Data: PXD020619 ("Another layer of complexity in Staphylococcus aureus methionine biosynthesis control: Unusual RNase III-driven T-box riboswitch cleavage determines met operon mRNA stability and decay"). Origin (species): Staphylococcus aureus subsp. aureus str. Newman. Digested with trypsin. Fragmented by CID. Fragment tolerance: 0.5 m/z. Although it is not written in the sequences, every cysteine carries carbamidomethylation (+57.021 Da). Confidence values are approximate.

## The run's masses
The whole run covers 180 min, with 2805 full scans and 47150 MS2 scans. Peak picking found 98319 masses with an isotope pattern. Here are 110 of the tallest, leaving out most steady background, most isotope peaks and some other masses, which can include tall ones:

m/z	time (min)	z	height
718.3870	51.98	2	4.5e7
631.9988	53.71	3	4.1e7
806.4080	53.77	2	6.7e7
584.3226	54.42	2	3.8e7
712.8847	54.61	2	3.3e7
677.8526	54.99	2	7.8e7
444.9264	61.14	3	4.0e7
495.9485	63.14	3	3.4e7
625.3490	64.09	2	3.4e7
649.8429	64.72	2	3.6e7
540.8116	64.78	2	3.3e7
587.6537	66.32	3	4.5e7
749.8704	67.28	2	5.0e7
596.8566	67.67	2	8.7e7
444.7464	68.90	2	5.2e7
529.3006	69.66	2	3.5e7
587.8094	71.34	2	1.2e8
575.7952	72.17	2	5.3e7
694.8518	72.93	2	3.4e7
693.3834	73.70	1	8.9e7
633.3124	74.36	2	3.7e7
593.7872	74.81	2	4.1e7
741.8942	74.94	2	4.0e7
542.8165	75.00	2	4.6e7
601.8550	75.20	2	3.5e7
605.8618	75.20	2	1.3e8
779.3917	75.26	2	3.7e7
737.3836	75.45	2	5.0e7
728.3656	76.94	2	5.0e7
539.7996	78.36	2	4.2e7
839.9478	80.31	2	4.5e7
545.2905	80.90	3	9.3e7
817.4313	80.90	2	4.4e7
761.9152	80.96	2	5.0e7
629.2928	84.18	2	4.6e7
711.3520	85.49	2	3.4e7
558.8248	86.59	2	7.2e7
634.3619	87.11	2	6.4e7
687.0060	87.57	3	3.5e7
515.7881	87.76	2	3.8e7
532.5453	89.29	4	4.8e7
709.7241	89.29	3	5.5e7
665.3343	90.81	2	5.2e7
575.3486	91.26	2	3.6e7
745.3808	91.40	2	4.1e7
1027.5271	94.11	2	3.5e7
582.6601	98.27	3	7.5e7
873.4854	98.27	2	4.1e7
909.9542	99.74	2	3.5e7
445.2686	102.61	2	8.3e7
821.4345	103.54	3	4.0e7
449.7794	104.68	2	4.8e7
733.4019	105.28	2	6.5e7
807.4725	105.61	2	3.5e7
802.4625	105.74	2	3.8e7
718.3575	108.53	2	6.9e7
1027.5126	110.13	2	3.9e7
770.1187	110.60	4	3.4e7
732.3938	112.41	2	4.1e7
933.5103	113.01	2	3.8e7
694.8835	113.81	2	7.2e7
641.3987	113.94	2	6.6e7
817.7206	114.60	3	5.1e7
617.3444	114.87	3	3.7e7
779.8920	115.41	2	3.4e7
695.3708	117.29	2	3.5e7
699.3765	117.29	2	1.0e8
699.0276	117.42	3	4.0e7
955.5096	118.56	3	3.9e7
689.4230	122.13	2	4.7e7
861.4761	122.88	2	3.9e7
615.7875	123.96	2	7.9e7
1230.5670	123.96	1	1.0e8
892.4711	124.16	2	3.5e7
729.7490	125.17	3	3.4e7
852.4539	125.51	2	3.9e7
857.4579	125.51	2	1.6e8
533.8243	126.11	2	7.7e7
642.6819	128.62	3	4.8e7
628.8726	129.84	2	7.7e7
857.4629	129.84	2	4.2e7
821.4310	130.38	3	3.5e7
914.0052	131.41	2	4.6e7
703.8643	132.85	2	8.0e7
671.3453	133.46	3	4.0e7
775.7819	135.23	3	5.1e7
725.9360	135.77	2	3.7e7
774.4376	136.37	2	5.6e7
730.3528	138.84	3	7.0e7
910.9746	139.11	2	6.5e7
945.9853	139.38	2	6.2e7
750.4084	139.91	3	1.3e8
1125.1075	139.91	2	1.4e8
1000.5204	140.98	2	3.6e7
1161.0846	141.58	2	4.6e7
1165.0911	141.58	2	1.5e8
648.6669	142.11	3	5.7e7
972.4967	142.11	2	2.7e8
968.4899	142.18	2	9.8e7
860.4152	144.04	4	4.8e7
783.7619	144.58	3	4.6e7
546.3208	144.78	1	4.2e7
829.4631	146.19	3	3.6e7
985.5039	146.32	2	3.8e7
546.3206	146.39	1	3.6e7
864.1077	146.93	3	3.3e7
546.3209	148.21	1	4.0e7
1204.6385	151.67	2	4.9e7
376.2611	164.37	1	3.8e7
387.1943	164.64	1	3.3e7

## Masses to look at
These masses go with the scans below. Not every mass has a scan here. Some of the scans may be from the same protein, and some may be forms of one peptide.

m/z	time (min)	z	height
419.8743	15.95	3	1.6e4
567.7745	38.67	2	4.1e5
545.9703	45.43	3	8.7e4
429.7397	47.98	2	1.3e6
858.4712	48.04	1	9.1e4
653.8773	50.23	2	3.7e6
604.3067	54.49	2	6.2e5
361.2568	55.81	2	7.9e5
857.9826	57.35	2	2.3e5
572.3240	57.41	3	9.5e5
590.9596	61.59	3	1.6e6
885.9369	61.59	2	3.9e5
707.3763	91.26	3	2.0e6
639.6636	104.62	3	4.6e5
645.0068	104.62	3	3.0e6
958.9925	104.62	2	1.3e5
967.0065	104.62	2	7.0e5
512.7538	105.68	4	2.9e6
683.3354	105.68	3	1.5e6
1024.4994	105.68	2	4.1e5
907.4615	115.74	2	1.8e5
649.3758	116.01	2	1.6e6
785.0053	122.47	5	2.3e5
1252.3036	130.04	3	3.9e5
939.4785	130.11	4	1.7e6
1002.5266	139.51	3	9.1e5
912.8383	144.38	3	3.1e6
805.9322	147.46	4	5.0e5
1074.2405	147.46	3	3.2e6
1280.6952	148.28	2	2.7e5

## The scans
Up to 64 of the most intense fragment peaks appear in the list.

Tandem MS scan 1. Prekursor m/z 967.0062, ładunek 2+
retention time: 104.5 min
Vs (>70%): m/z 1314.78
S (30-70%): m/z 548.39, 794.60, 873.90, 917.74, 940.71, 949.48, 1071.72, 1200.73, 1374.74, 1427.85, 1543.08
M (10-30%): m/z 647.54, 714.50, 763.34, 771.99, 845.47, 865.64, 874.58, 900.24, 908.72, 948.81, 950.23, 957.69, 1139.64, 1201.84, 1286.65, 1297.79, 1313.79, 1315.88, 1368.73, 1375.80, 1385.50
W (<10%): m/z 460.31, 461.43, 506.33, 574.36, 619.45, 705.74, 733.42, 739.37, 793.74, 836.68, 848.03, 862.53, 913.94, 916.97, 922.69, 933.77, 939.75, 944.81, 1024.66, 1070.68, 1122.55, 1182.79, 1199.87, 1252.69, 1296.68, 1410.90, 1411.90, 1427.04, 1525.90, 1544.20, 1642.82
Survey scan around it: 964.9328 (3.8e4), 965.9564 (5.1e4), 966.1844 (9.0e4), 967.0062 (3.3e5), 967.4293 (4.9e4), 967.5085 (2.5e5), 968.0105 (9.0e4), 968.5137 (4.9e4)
Fragment matches:
461.43	y4
548.39	y5
647.54	y6
794.60	y7
957.69	y8
1071.72	y9
1200.73	y10
1314.78	y11
1427.85	y12
714.50	y12^2
1543.08	y13
771.99	y13^2
873.90	y15^2
917.74	y16^2
506.33	b5
619.45	b6
733.42	b7
862.53	b8
1139.64	b10
1286.65	b11
1642.82	b15
1182.79	y10-H2O
1296.68	y11-H2O
1297.79	y11-NH3
1410.90	y12-NH3
1525.90	y13-NH3
836.68	y14-H2O^2
908.72	y16-H2O^2
845.47	b8-NH3
1122.55	b10-NH3
1368.73	b12-NH3
1201.84	y10 M+1
1315.88	y11 M+1
1411.90	y12-NH3 M+1
1544.20	y13 M+1
Call: VSGFDLNENYFVSGLK[+8.0142]K[+8.0142] - 0.99
From: Phosphoribosylamine--glycine ligase (purD, P65895)

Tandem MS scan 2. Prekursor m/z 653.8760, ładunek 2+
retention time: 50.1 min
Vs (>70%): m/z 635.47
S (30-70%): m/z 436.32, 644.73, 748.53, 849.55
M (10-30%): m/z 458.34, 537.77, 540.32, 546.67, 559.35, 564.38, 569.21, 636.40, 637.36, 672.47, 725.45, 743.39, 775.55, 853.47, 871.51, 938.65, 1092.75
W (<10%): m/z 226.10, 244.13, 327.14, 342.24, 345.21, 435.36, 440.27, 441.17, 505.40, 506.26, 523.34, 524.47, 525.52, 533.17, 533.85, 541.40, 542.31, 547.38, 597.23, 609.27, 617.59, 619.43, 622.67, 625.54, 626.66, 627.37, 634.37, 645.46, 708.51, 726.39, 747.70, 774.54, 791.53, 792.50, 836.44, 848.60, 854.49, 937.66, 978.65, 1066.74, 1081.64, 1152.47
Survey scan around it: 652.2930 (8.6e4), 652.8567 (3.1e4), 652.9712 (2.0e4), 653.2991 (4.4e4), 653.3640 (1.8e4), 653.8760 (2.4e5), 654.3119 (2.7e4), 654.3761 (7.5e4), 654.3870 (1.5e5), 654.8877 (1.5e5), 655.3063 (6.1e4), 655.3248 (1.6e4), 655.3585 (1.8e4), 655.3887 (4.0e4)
Fragment matches:
226.10	y2
436.32	y4
564.38	y5
635.47	y6
748.53	y7
849.55	y8
978.65	y9
1092.75	y10
458.34	b4
559.35	b5
672.47	b6
743.39	b7
871.51	b8
1081.64	b10
440.27	b4-H2O
725.45	b7-H2O
853.47	b8-H2O
644.73	precursor-H2O^2
636.40	y6 M+1
Call: LTNETIAQPIAK[+8.0142] - 0.99
From: Phosphoribosylamine--glycine ligase (purD, P65895)

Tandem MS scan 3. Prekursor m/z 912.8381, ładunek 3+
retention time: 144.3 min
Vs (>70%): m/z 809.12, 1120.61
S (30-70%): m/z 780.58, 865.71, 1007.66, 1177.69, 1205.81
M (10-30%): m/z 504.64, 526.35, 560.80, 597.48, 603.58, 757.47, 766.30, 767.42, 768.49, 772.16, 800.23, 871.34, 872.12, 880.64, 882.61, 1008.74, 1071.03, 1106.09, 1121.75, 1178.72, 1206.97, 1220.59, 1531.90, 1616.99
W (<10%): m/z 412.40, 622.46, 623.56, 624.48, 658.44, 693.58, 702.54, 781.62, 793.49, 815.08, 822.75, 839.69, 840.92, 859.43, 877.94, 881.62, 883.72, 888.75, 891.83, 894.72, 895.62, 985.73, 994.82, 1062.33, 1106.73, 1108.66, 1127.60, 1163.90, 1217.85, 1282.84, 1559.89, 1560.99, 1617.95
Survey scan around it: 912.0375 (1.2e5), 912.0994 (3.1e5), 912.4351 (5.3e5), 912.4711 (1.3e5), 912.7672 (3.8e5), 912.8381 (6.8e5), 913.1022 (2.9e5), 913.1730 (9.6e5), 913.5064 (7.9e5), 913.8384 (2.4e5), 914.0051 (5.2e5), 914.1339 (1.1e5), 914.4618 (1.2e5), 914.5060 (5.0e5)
Fragment matches:
526.35	y4
597.48	y5
767.42	y7
882.61	y8
1108.66	y10
1205.81	y11
603.58	y11^2
1559.89	y14
780.58	y14^2
1616.99	y15
809.12	y15^2
865.71	y16^2
623.56	b5
1007.66	b8
504.64	b8^2
1120.61	b9
560.80	b9^2
1177.69	b10
702.54	b12^2
1531.90	b13
766.30	b13^2
815.08	b14^2
985.73	b17^2
1071.03	b19^2
1106.09	b20^2
1163.90	b21^2
1220.59	b22^2
658.44	y12-H2O^2
800.23	y15-H2O^2
757.47	b13-H2O^2
880.64	a7
768.49	y7 M+1
883.72	y8 M+1
1008.74	b8 M+1
1121.75	b9 M+1
1178.72	b10 M+1
1206.97	y11 M+1
1560.99	y14 M+1
1617.95	y15 M+1
Call: R[+10.0083]QNVDWVVIGPEQPLIDGLADILR[+10.0083] - 0.99
From: a variant or close relative of Phosphoribosylamine--glycine ligase (purD, P65895)

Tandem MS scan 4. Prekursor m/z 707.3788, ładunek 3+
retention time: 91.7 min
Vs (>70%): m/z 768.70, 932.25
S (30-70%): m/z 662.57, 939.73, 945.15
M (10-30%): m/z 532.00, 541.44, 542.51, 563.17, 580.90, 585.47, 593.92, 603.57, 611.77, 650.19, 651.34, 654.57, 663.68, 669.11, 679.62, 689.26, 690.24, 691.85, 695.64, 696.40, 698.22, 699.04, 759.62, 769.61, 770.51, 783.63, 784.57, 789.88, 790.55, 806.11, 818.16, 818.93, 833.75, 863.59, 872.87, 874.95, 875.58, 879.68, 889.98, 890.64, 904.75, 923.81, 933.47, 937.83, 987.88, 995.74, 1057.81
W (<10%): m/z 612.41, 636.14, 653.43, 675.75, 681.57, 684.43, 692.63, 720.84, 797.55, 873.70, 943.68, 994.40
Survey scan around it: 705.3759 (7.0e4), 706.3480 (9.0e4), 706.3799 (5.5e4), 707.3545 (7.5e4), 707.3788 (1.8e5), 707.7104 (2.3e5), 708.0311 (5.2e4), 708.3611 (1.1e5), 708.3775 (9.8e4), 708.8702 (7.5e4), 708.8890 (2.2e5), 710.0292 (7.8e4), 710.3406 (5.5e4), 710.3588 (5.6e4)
Fragment matches:
541.44	y5
654.57	y6
783.63	y7
943.68	y8
932.25	y16^2
532.00	b9^2
790.55	b13^2
542.51	y5 M+1
Call: KKDALTYIEN[+0.9840]CELPVVVK - 0.50; or KKDALTYIENCELPVVVK selected as M+1 - 0.20
A deamidated peptide is hard to tell from a heavier isotope of the unmodified one.
From: Phosphoribosylamine--glycine ligase (purD, P65895), if the peptide is right

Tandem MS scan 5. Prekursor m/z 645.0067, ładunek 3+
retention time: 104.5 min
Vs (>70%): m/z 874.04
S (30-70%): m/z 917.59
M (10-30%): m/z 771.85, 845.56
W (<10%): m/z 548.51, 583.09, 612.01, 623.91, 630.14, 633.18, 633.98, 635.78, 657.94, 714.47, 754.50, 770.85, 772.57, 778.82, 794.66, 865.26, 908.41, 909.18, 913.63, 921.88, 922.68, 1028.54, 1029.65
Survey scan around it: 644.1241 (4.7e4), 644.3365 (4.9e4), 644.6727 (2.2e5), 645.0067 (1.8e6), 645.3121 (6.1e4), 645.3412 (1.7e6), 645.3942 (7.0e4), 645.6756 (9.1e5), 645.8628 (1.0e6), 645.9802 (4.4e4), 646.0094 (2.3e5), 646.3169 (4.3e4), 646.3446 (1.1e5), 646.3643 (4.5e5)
The same neutral mass as scan 1, in a different charge state and at about the same time. The peaks in common include scan 1's y12^2, y13^2, y15^2 and y16^2.
Fragment matches:
657.94	y11^2
714.47	y12^2
771.85	y13^2
845.56	y14^2
874.04	y15^2
917.59	y16^2
612.01	y16^3
908.41	y16-H2O^2
Call: VSGFDLNENYFVSGLK[+8.0142]K[+8.0142] - 0.99
From: Phosphoribosylamine--glycine ligase (purD, P65895)

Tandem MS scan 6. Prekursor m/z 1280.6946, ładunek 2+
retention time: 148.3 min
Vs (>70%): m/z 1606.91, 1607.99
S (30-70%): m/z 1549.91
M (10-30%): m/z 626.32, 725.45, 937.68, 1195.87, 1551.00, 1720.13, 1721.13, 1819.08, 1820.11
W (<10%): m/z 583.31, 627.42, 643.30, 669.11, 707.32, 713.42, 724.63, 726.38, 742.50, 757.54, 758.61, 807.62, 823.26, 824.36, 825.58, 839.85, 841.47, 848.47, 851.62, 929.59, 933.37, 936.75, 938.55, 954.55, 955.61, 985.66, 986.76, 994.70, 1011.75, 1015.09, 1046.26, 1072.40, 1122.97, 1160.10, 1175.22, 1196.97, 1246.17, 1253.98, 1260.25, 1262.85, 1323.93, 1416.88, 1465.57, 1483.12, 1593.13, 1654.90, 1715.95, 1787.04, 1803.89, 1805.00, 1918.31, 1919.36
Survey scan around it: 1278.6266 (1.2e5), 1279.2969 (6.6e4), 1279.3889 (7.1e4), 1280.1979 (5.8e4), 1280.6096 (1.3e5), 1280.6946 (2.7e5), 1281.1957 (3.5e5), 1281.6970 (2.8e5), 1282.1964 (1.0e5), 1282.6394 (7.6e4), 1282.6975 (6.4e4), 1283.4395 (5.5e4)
Fragment matches:
757.54	y7
985.66	y9
1195.87	y11
1323.93	y12
1549.91	y14
1606.91	y15
1720.13	y16
1819.08	y17
1918.31	y18
643.30	b5
742.50	b6
841.47	b7
954.55	b8
1011.75	b9
1803.89	b16
626.32	b5-NH3
725.45	b6-NH3
937.68	b8-NH3
994.70	b9-NH3
1787.04	b16-NH3
627.42	b5-NH3 M+1
938.55	b8-NH3 M+1
955.61	b8 M+1
986.76	y9 M+1
1196.97	y11 M+1
1551.00	y14 M+1
1607.99	y15 M+1
1721.13	y16 M+1
1820.11	y17 M+1
1919.36	y18 M+1
Call: QNVDWVVIGPEQPLIDGLADILR - 0.90
From: Phosphoribosylamine--glycine ligase (purD, P65895)

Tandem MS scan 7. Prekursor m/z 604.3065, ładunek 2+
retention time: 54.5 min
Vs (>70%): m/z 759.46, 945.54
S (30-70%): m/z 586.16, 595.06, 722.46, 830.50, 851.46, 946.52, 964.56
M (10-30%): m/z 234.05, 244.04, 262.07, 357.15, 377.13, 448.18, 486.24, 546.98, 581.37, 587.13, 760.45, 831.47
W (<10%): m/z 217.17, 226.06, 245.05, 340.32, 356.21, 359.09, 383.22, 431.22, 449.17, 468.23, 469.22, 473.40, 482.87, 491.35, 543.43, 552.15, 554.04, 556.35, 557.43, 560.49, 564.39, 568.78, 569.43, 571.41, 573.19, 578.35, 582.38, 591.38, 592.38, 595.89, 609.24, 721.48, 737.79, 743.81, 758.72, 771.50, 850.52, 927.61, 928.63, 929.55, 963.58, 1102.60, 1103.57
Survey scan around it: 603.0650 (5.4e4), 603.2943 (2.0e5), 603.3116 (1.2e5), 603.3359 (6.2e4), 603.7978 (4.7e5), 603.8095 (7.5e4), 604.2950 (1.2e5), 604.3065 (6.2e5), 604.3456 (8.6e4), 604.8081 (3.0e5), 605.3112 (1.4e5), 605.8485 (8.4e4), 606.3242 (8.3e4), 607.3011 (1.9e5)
Fragment matches:
383.22	y3
609.24	y5
722.46	y6
851.46	y7
964.56	y8
482.87	y8^2
244.04	b2
357.15	b3
486.24	b4
591.38	y5-H2O
592.38	y5-NH3
226.06	b2-H2O
468.23	b4-H2O
581.37	b5-H2O
595.06	precursor-H2O^2
Call: NELELPENNK[+8.0142] - 0.99
From: Uncharacterized protein SAV1352 (SAV1352, Q99UC6)

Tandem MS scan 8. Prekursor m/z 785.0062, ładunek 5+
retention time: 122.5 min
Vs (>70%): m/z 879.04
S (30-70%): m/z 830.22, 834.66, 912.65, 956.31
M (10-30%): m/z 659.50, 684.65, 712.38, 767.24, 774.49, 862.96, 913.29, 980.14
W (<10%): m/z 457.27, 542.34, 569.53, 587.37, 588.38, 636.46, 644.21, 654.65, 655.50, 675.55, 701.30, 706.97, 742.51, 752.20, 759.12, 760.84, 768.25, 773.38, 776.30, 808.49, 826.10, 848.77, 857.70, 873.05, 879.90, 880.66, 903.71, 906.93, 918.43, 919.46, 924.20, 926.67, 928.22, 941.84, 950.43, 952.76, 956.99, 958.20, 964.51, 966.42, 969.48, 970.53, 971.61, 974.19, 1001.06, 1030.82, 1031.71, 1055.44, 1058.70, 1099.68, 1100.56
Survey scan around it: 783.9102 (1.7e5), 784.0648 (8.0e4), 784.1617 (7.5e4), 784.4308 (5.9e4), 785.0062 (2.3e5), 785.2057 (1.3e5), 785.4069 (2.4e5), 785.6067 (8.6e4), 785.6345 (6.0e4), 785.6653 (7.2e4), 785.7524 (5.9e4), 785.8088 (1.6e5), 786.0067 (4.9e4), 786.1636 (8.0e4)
Fragment matches:
767.24	y6
880.66	y7
879.04	y23^3
912.65	y24^3
956.31	y25^3
980.14	y26^3
587.37	b5
684.65	b6
768.25	y6 M+1
Call: QVFVIPGNEAMTPIAEVHTEISEPDHQAILDFAK[+8.0142]R[+10.0083] - 0.70
From: a variant or close relative of Phosphoribosylamine--glycine ligase (purD, P65895), if the peptide is right

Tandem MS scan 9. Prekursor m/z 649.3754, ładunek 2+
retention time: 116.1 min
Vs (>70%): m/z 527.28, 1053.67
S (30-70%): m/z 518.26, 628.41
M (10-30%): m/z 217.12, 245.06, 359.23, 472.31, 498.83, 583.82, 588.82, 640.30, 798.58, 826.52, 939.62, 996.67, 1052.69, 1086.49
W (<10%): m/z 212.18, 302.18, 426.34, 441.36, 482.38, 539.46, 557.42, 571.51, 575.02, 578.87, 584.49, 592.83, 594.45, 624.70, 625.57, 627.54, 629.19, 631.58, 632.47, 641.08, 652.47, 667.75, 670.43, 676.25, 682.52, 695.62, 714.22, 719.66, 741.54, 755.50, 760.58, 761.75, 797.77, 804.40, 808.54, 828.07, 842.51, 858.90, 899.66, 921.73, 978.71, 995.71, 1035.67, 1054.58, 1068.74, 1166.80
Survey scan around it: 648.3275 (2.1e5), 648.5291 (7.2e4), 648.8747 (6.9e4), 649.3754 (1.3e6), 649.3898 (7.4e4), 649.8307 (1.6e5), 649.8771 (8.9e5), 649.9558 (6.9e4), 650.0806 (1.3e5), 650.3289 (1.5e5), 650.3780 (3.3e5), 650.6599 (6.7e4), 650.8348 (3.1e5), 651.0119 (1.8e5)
Fragment matches:
212.18	y2
359.23	y3
472.31	y4
571.51	y5
628.41	y6
741.54	y7
798.58	y8
899.66	y9
996.67	y10
498.83	y10^2
1053.67	y11
527.28	y11^2
1166.80	y12
583.82	y12^2
245.06	b2
302.18	b3
557.42	b6
670.43	b7
826.52	b9
939.62	b10
1086.49	b11
978.71	y10-H2O
1035.67	y11-H2O
518.26	y11-H2O^2
482.38	b5-H2O
652.47	b7-H2O
808.54	b9-H2O
217.12	a2
640.30	precursor-H2O^2
1054.58	y11 M+1
Call: MLGPTGIGVLFGK[+8.0142] - 0.99
From: Probable cysteine desulfurase (csd, P63518)

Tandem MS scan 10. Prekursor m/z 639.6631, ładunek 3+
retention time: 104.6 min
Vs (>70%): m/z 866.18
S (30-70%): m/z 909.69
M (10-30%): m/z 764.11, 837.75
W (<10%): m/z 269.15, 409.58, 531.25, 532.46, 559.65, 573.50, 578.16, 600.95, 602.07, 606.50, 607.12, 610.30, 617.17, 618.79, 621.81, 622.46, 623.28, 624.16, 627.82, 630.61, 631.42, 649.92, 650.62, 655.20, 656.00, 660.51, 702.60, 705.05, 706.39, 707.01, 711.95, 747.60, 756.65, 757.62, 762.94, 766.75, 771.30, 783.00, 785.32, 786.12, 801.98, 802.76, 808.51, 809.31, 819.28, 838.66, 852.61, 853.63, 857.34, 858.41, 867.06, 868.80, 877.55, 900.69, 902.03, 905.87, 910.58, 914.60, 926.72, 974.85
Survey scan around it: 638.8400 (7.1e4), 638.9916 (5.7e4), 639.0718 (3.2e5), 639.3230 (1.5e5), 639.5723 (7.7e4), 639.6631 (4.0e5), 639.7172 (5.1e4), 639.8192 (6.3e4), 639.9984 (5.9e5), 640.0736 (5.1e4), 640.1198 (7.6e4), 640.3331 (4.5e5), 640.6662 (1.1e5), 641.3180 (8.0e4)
Compared with scan 1, this peptide measures about 16.03 Da lighter. Moved by the same mass, divided by the ion's charge: that scan's y12^2 to 706.39, y13^2 to 764.11, y15^2 to 866.18, y16^2 to 909.69.
Fragment matches:
706.39	y12^2
764.11	y13^2
837.75	y14^2
866.18	y15^2
909.69	y16^2
Call: VSGFDLNENYFVSGLKK - 0.99
From: Phosphoribosylamine--glycine ligase (purD, P65895)

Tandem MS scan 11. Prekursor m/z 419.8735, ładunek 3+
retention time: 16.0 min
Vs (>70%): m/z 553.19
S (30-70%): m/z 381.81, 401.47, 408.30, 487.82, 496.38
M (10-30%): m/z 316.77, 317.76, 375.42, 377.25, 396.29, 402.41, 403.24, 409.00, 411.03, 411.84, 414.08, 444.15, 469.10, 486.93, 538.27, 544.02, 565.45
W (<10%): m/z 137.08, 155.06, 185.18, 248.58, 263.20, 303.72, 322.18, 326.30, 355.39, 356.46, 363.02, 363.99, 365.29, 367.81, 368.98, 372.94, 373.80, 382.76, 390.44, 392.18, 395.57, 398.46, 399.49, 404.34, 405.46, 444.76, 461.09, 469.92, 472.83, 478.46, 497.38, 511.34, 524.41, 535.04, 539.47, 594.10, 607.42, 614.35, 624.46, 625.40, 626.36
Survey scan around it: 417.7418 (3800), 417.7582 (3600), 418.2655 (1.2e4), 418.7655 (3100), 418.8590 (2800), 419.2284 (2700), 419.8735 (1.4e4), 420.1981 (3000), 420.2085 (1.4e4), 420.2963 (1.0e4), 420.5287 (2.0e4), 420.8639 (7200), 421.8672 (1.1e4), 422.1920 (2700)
Fragment matches:
155.06	y1
496.38	y4
624.46	y5
565.45	y9^2
317.76	b6^2
381.81	b7^2
486.93	b9^2
414.08	precursor-H2O^3
497.38	y4 M+1
Call: AGHHCAQPLMK[+8.0142] - 0.99
From: Probable cysteine desulfurase (csd, P63518)

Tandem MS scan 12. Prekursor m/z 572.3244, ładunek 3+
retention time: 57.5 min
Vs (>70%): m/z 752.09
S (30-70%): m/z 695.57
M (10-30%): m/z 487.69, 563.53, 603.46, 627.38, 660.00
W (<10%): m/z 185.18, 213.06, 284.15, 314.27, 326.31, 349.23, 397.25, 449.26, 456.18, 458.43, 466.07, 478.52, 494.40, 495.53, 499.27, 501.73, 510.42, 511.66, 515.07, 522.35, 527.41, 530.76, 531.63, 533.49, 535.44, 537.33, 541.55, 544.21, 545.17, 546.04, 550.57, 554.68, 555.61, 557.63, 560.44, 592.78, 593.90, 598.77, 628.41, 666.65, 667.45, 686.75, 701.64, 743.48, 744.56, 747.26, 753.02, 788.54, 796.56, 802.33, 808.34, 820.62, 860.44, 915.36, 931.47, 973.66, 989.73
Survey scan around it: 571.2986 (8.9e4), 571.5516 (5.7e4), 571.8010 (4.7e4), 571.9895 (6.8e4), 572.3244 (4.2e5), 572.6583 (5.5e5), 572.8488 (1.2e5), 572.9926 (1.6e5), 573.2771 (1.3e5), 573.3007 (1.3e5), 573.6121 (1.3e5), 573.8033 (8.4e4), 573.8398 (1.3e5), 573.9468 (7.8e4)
Fragment matches:
499.27	y4
627.38	y5
603.46	y11^2
660.00	y12^2
695.57	y13^2
752.09	y14^2
213.06	b2
326.31	b3
397.25	b4
510.42	b5
989.73	b10
495.53	b10^2
628.41	y5 M+1
Call: VILAIGK[+8.0142]GDNVQDAQR[+10.0083] - 0.99
From: Phosphoribosylamine--glycine ligase (purD, P65895)

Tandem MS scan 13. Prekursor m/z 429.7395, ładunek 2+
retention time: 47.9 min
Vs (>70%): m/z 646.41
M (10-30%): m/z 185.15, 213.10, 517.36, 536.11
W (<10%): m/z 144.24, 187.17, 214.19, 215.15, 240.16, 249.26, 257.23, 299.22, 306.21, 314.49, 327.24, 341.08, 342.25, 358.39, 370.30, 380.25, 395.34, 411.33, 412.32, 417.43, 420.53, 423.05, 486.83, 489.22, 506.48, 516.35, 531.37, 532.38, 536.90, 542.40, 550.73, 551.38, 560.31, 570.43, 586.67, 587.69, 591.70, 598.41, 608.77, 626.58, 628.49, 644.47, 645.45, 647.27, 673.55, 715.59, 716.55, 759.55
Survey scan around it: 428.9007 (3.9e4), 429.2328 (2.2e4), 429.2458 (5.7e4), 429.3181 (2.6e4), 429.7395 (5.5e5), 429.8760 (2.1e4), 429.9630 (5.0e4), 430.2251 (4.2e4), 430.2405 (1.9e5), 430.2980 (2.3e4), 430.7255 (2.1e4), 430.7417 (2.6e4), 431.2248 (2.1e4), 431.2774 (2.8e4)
Fragment matches:
185.15	y1
370.30	y3
517.36	y4
646.41	y5
759.55	y6
380.25	y6^2
213.10	b2
342.25	b3
647.27	y5 M+1
Call: VIEFNAR[+10.0083] - 0.98
From: Phosphoribosylamine--glycine ligase (purD, P65895)

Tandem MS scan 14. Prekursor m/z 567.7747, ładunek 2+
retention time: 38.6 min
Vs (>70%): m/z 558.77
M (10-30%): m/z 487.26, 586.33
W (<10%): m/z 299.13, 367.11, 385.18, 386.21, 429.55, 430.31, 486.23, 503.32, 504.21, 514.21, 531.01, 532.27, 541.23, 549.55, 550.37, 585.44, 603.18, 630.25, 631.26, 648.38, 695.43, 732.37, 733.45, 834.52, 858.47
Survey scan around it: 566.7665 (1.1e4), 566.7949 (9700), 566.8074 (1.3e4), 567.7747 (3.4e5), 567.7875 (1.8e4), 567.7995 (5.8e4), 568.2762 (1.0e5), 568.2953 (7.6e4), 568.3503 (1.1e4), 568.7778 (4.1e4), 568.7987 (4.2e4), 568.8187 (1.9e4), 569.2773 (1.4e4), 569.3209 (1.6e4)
Fragment matches:
299.13	y3
386.21	y4
487.26	y5
586.33	y6
733.45	y7
834.52	y8
648.38	b6
385.18	b4-NH3
532.27	b5-NH3
631.26	b6-NH3
732.37	b7-NH3
558.77	precursor-H2O^2
Call: QGDTFVTSGGR[+10.0083] - 0.99
From: Phosphoribosylamine--glycine ligase (purD, P65895)

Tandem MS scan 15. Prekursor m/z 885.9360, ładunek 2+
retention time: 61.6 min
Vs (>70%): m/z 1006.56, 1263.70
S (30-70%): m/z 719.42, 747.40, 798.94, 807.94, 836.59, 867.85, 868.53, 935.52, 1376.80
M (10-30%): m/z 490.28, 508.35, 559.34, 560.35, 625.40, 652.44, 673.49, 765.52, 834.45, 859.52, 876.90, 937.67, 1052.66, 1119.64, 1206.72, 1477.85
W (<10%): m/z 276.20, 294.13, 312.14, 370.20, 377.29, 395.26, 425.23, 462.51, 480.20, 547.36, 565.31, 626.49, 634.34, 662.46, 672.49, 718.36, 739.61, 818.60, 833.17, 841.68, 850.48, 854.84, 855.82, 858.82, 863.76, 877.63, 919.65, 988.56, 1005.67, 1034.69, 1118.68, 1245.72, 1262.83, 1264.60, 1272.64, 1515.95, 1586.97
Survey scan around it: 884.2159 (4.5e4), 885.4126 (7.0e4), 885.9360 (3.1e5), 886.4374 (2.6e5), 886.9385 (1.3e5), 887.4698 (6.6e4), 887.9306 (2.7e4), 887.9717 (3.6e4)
Fragment matches:
370.20	y3
662.46	y5
719.42	y6
834.45	y7
935.52	y8
1006.56	y9
1119.64	y10
560.35	y10^2
1206.72	y11
1263.70	y12
1376.80	y13
1477.85	y14
739.61	y14^2
807.94	y15^2
294.13	b3
395.26	b4
508.35	b5
565.31	b6
652.44	b7
765.52	b8
836.59	b9
937.67	b10
1052.66	b11
1272.64	b13
1515.95	b15
1586.97	b16
988.56	y9-H2O
1245.72	y12-H2O
276.20	b3-H2O
377.29	b4-H2O
490.28	b5-H2O
547.36	b6-H2O
634.34	b7-H2O
818.60	b9-H2O
919.65	b10-H2O
1034.69	b11-H2O
876.90	precursor-H2O^2
1264.60	y12 M+1
Call: GVHTLGSLATDGYENAR[+10.0083] - 0.99
From: Probable cysteine desulfurase (csd, P63518)

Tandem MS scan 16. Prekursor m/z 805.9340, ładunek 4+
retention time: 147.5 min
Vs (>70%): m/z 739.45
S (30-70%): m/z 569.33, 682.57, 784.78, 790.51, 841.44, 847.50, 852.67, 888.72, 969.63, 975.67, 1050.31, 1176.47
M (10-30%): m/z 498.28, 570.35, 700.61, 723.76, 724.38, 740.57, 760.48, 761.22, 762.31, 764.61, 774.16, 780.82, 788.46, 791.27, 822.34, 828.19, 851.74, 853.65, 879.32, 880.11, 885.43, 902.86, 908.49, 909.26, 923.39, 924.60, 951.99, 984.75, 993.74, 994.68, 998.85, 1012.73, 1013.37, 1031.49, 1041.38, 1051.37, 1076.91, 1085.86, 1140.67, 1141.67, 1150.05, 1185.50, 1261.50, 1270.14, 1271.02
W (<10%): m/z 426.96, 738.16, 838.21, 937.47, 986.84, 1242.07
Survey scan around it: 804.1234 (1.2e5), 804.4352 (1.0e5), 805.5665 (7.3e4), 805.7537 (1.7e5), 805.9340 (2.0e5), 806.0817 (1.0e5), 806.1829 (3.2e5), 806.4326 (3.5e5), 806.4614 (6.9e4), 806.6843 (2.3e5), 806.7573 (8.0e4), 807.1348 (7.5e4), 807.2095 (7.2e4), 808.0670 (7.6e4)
Fragment matches:
498.28	y4
569.33	y5
682.57	y6
739.45	y7
852.67	y8
426.96	y8^2
923.39	y9
902.86	y18^2
888.72	b16^2
993.74	b18^2
1050.31	b19^2
1185.50	b22^2
1270.14	b24^2
774.16	y15^2 or b13^2
838.21	y17^2 or b15^2
1085.86	b20^2 or y21-H2O^2
570.35	y5 M+1
740.57	y7 M+1
853.65	y8 M+1
Call: YDATWADLPTK[+8.0142]FEAGTPLIAQAIGLAEAIR[+10.0083] - 0.99
From: Probable cysteine desulfurase (csd, P63518)

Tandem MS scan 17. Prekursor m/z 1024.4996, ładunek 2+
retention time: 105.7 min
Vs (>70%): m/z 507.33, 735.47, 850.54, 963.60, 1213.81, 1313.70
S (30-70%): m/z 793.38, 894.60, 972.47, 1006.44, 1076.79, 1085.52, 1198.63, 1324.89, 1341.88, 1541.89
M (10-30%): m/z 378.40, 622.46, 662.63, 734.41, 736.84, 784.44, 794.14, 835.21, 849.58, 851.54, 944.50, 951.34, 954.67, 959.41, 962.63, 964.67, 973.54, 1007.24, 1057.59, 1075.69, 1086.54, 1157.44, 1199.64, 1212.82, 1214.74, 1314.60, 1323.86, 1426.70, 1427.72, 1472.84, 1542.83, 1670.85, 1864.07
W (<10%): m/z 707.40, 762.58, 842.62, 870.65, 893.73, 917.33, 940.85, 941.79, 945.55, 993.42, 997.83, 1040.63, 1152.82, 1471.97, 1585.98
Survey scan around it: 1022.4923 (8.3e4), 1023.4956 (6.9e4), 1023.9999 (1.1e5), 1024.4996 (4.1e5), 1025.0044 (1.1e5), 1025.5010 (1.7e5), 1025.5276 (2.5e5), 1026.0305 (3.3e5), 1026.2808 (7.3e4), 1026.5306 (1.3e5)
Fragment matches:
378.40	y3
507.33	y4
622.46	y5
735.47	y6
850.54	y7
963.60	y8
1076.79	y9
1213.81	y10
1341.88	y11
1472.84	y12
1585.98	y13
793.38	y13^2
894.60	y15^2
707.40	b6
972.47	b8
1085.52	b9
1198.63	b10
1313.70	b11
1426.70	b12
1541.89	b13
1670.85	b14
1864.07	b16
1323.86	y11-H2O
662.63	y11-H2O^2
944.50	a8
1057.59	a9
851.54	y7 M+1
964.67	y8 M+1
973.54	b8 M+1
1086.54	b9 M+1
1199.64	b10 M+1
1214.74	y10 M+1
1314.60	b11 M+1
1427.72	b12 M+1
1542.83	b13 M+1
Call: MESDLMQHIIDLDEGK[+8.0142]R[+10.0083] - 0.99
From: Phosphoribosylamine--glycine ligase (purD, P65895)

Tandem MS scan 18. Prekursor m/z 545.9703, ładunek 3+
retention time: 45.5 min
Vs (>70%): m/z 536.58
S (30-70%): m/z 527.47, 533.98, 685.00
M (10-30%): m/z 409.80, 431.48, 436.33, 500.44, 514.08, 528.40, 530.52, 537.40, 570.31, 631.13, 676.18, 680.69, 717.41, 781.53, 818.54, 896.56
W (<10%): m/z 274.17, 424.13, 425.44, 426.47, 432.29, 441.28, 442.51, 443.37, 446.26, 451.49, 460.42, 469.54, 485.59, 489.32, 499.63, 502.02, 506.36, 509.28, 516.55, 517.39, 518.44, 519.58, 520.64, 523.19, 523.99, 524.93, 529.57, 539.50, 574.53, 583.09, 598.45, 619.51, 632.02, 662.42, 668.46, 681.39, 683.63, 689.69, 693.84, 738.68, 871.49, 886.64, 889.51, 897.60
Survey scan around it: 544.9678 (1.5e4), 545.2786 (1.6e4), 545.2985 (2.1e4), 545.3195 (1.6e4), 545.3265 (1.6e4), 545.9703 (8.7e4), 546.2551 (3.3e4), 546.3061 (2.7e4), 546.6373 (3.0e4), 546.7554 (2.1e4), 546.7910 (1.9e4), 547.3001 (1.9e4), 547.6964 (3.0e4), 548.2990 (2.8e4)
Fragment matches:
441.28	y3
570.31	y4
717.41	y5
889.51	y7
509.28	y8^2
693.84	y11^2
506.36	b4
619.51	b5
818.54	b7
460.42	b8^2
533.98	b9^2
598.45	b10^2
662.42	b11^2
871.49	y7-H2O
500.44	y8-H2O^2
685.00	y11-H2O^2
489.32	b4-NH3
409.80	b7^2 or y6^2
Call: LK[+8.0142]QQIQATFEQQR[+10.0083] - 0.99
From: Exodeoxyribonuclease 7 large subunit (xseA, A6QH68)

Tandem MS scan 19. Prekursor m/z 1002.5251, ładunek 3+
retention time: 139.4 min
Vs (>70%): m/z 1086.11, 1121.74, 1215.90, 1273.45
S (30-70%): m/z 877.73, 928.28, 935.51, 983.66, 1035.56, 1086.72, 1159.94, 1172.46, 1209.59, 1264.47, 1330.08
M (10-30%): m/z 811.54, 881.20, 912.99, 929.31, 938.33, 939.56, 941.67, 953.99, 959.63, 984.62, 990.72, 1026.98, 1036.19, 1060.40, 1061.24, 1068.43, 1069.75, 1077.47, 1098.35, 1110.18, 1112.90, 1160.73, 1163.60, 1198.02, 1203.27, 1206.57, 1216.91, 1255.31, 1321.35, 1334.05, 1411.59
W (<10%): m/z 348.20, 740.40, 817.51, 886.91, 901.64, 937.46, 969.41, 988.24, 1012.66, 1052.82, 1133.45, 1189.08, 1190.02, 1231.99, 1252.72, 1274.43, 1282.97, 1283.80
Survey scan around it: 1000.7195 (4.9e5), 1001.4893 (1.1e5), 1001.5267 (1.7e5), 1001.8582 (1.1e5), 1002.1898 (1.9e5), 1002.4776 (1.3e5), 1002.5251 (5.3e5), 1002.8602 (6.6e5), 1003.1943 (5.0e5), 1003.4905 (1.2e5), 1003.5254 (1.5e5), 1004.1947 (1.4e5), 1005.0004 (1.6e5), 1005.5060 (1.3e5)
Fragment matches:
877.73	y14^2
928.28	y15^2
1035.56	y17^2
1086.11	y18^2
1121.74	y19^2
1172.46	y20^2
1215.90	y21^2
1273.45	y22^2
1330.08	y23^2
886.91	y23^3
348.20	b3
1133.45	b11-H2O
1411.59	y24^2 or b25^2
Call: LAYLDSTATSQTPVQVLNVLEDYYK[+8.0142]R[+10.0083] - 0.90
From: a variant or close relative of Probable cysteine desulfurase (csd, P63518)

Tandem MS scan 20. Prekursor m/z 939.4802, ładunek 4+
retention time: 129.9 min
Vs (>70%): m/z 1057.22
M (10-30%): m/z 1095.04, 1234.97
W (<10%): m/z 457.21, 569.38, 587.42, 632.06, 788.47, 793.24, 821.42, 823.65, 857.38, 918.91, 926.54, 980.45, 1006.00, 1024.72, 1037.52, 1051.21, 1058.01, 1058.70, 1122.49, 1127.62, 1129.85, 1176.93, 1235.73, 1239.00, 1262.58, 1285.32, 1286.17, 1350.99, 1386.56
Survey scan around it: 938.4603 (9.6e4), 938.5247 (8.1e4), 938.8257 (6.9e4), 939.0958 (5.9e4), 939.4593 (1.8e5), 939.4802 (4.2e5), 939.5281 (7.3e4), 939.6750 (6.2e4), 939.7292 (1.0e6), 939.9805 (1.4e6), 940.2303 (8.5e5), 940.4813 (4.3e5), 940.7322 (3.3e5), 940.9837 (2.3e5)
Fragment matches:
1234.97	y22^2
823.65	y22^3
1285.32	y23^2
1350.99	y24^2
1386.56	y25^2
1024.72	y28^3
1057.22	y29^3
1095.04	y30^3
569.38	b5-H2O
Call: QVFVIPGNEAMTPIAEVHTEISEPDHQAILDFAK[+8.0142] - 0.90
From: a variant or close relative of Phosphoribosylamine--glycine ligase (purD, P65895)

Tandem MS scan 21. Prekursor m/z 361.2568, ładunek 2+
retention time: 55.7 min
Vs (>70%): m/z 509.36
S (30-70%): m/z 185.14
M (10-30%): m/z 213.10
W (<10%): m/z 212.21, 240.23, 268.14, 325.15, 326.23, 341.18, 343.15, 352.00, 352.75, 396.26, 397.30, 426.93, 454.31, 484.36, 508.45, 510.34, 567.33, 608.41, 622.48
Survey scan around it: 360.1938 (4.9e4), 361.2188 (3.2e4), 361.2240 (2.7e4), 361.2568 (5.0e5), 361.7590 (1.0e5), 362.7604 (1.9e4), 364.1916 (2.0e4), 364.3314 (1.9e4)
Fragment matches:
396.26	y4
509.36	y5
622.48	y6
213.10	b2
326.23	b3
567.33	b6
185.14	a2
Call: VILAIGK[+8.0142] - 0.99
From: Phosphoribosylamine--glycine ligase (purD, P65895)

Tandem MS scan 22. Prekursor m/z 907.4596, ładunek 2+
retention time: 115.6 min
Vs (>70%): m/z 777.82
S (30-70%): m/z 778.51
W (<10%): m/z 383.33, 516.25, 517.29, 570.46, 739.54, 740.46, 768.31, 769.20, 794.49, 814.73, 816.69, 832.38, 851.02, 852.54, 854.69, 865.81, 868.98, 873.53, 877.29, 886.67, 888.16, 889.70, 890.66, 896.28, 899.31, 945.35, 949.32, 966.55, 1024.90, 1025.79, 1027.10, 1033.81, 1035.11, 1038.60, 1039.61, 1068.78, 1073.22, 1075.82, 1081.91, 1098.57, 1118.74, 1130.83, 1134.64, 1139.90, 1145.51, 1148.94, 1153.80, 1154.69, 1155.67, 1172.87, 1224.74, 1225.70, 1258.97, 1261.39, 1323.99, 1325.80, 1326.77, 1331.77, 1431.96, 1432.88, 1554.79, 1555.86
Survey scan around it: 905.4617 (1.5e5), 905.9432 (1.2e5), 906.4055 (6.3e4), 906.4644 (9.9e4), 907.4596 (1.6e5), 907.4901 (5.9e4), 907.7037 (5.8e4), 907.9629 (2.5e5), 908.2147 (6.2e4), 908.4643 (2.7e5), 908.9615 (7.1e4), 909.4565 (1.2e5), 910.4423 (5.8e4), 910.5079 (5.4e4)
Fragment matches:
383.33	y3
739.54	y6
852.54	y7
1038.60	y9
1153.80	y10
1224.74	y11
1325.80	y12
777.82	y14^2
740.46	y6 M+1
1326.77	y12 M+1
Call: FIPMTADGELNIEDIK[+8.0142] - 0.99
From: Probable cysteine desulfurase (csd, P63518)

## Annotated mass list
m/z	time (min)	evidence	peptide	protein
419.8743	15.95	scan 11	AGHHCAQPLMK[+8.0142]	csd
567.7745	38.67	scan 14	QGDTFVTSGGR[+10.0083]	purD
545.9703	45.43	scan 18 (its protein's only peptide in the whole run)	LK[+8.0142]QQIQATFEQQR[+10.0083]	xseA (rests on one peptide)
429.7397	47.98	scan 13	VIEFNAR[+10.0083]	purD
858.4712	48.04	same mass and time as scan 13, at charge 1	VIEFNAR[+10.0083]	purD
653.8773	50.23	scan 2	LTNETIAQPIAK[+8.0142]	purD
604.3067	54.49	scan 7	NELELPENNK[+8.0142]	SAV1352
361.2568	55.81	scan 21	VILAIGK[+8.0142]	purD
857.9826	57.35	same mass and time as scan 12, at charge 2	VILAIGK[+8.0142]GDNVQDAQR[+10.0083]	purD
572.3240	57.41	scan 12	VILAIGK[+8.0142]GDNVQDAQR[+10.0083]	purD
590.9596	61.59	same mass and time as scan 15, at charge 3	GVHTLGSLATDGYENAR[+10.0083]	csd
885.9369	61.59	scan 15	GVHTLGSLATDGYENAR[+10.0083]	csd
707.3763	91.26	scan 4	KKDALTYIEN[+0.9840]CELPVVVK (uncertain)	purD, if the peptide is right
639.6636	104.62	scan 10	VSGFDLNENYFVSGLKK	purD
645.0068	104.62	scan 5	VSGFDLNENYFVSGLK[+8.0142]K[+8.0142]	purD
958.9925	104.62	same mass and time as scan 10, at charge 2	VSGFDLNENYFVSGLKK	purD
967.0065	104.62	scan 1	VSGFDLNENYFVSGLK[+8.0142]K[+8.0142]	purD
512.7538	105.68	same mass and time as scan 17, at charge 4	MESDLMQHIIDLDEGK[+8.0142]R[+10.0083]	purD
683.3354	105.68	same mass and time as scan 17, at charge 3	MESDLMQHIIDLDEGK[+8.0142]R[+10.0083]	purD
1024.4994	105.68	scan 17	MESDLMQHIIDLDEGK[+8.0142]R[+10.0083]	purD
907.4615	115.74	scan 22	FIPMTADGELNIEDIK[+8.0142]	csd
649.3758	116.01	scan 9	MLGPTGIGVLFGK[+8.0142]	csd
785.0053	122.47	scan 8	QVFVIPGNEAMTPIAEVHTEISEPDHQAILDFAK[+8.0142]R[+10.0083] (uncertain)	a variant or close relative of purD, if the peptide is right
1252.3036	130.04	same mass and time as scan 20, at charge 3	QVFVIPGNEAMTPIAEVHTEISEPDHQAILDFAK[+8.0142]	a variant or close relative of purD
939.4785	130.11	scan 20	QVFVIPGNEAMTPIAEVHTEISEPDHQAILDFAK[+8.0142]	a variant or close relative of purD
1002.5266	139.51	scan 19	LAYLDSTATSQTPVQVLNVLEDYYK[+8.0142]R[+10.0083]	a variant or close relative of csd
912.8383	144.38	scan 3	R[+10.0083]QNVDWVVIGPEQPLIDGLADILR[+10.0083]	a variant or close relative of purD
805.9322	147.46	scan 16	YDATWADLPTK[+8.0142]FEAGTPLIAQAIGLAEAIR[+10.0083]	csd
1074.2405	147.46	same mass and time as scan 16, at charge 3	YDATWADLPTK[+8.0142]FEAGTPLIAQAIGLAEAIR[+10.0083]	csd
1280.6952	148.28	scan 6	QNVDWVVIGPEQPLIDGLADILR	purD

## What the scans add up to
- Scans 1, 2, 3, 5, 6, 10, 12, 13, 14, 17, 20 and 21: 10 peptides of Phosphoribosylamine--glycine ligase (purD, P65895) or of its close relatives. Scans 4 and 8 may belong here too.
- Scans 9, 11, 15, 16, 19 and 22: 6 peptides of Probable cysteine desulfurase (csd, P63518) or of its close relatives.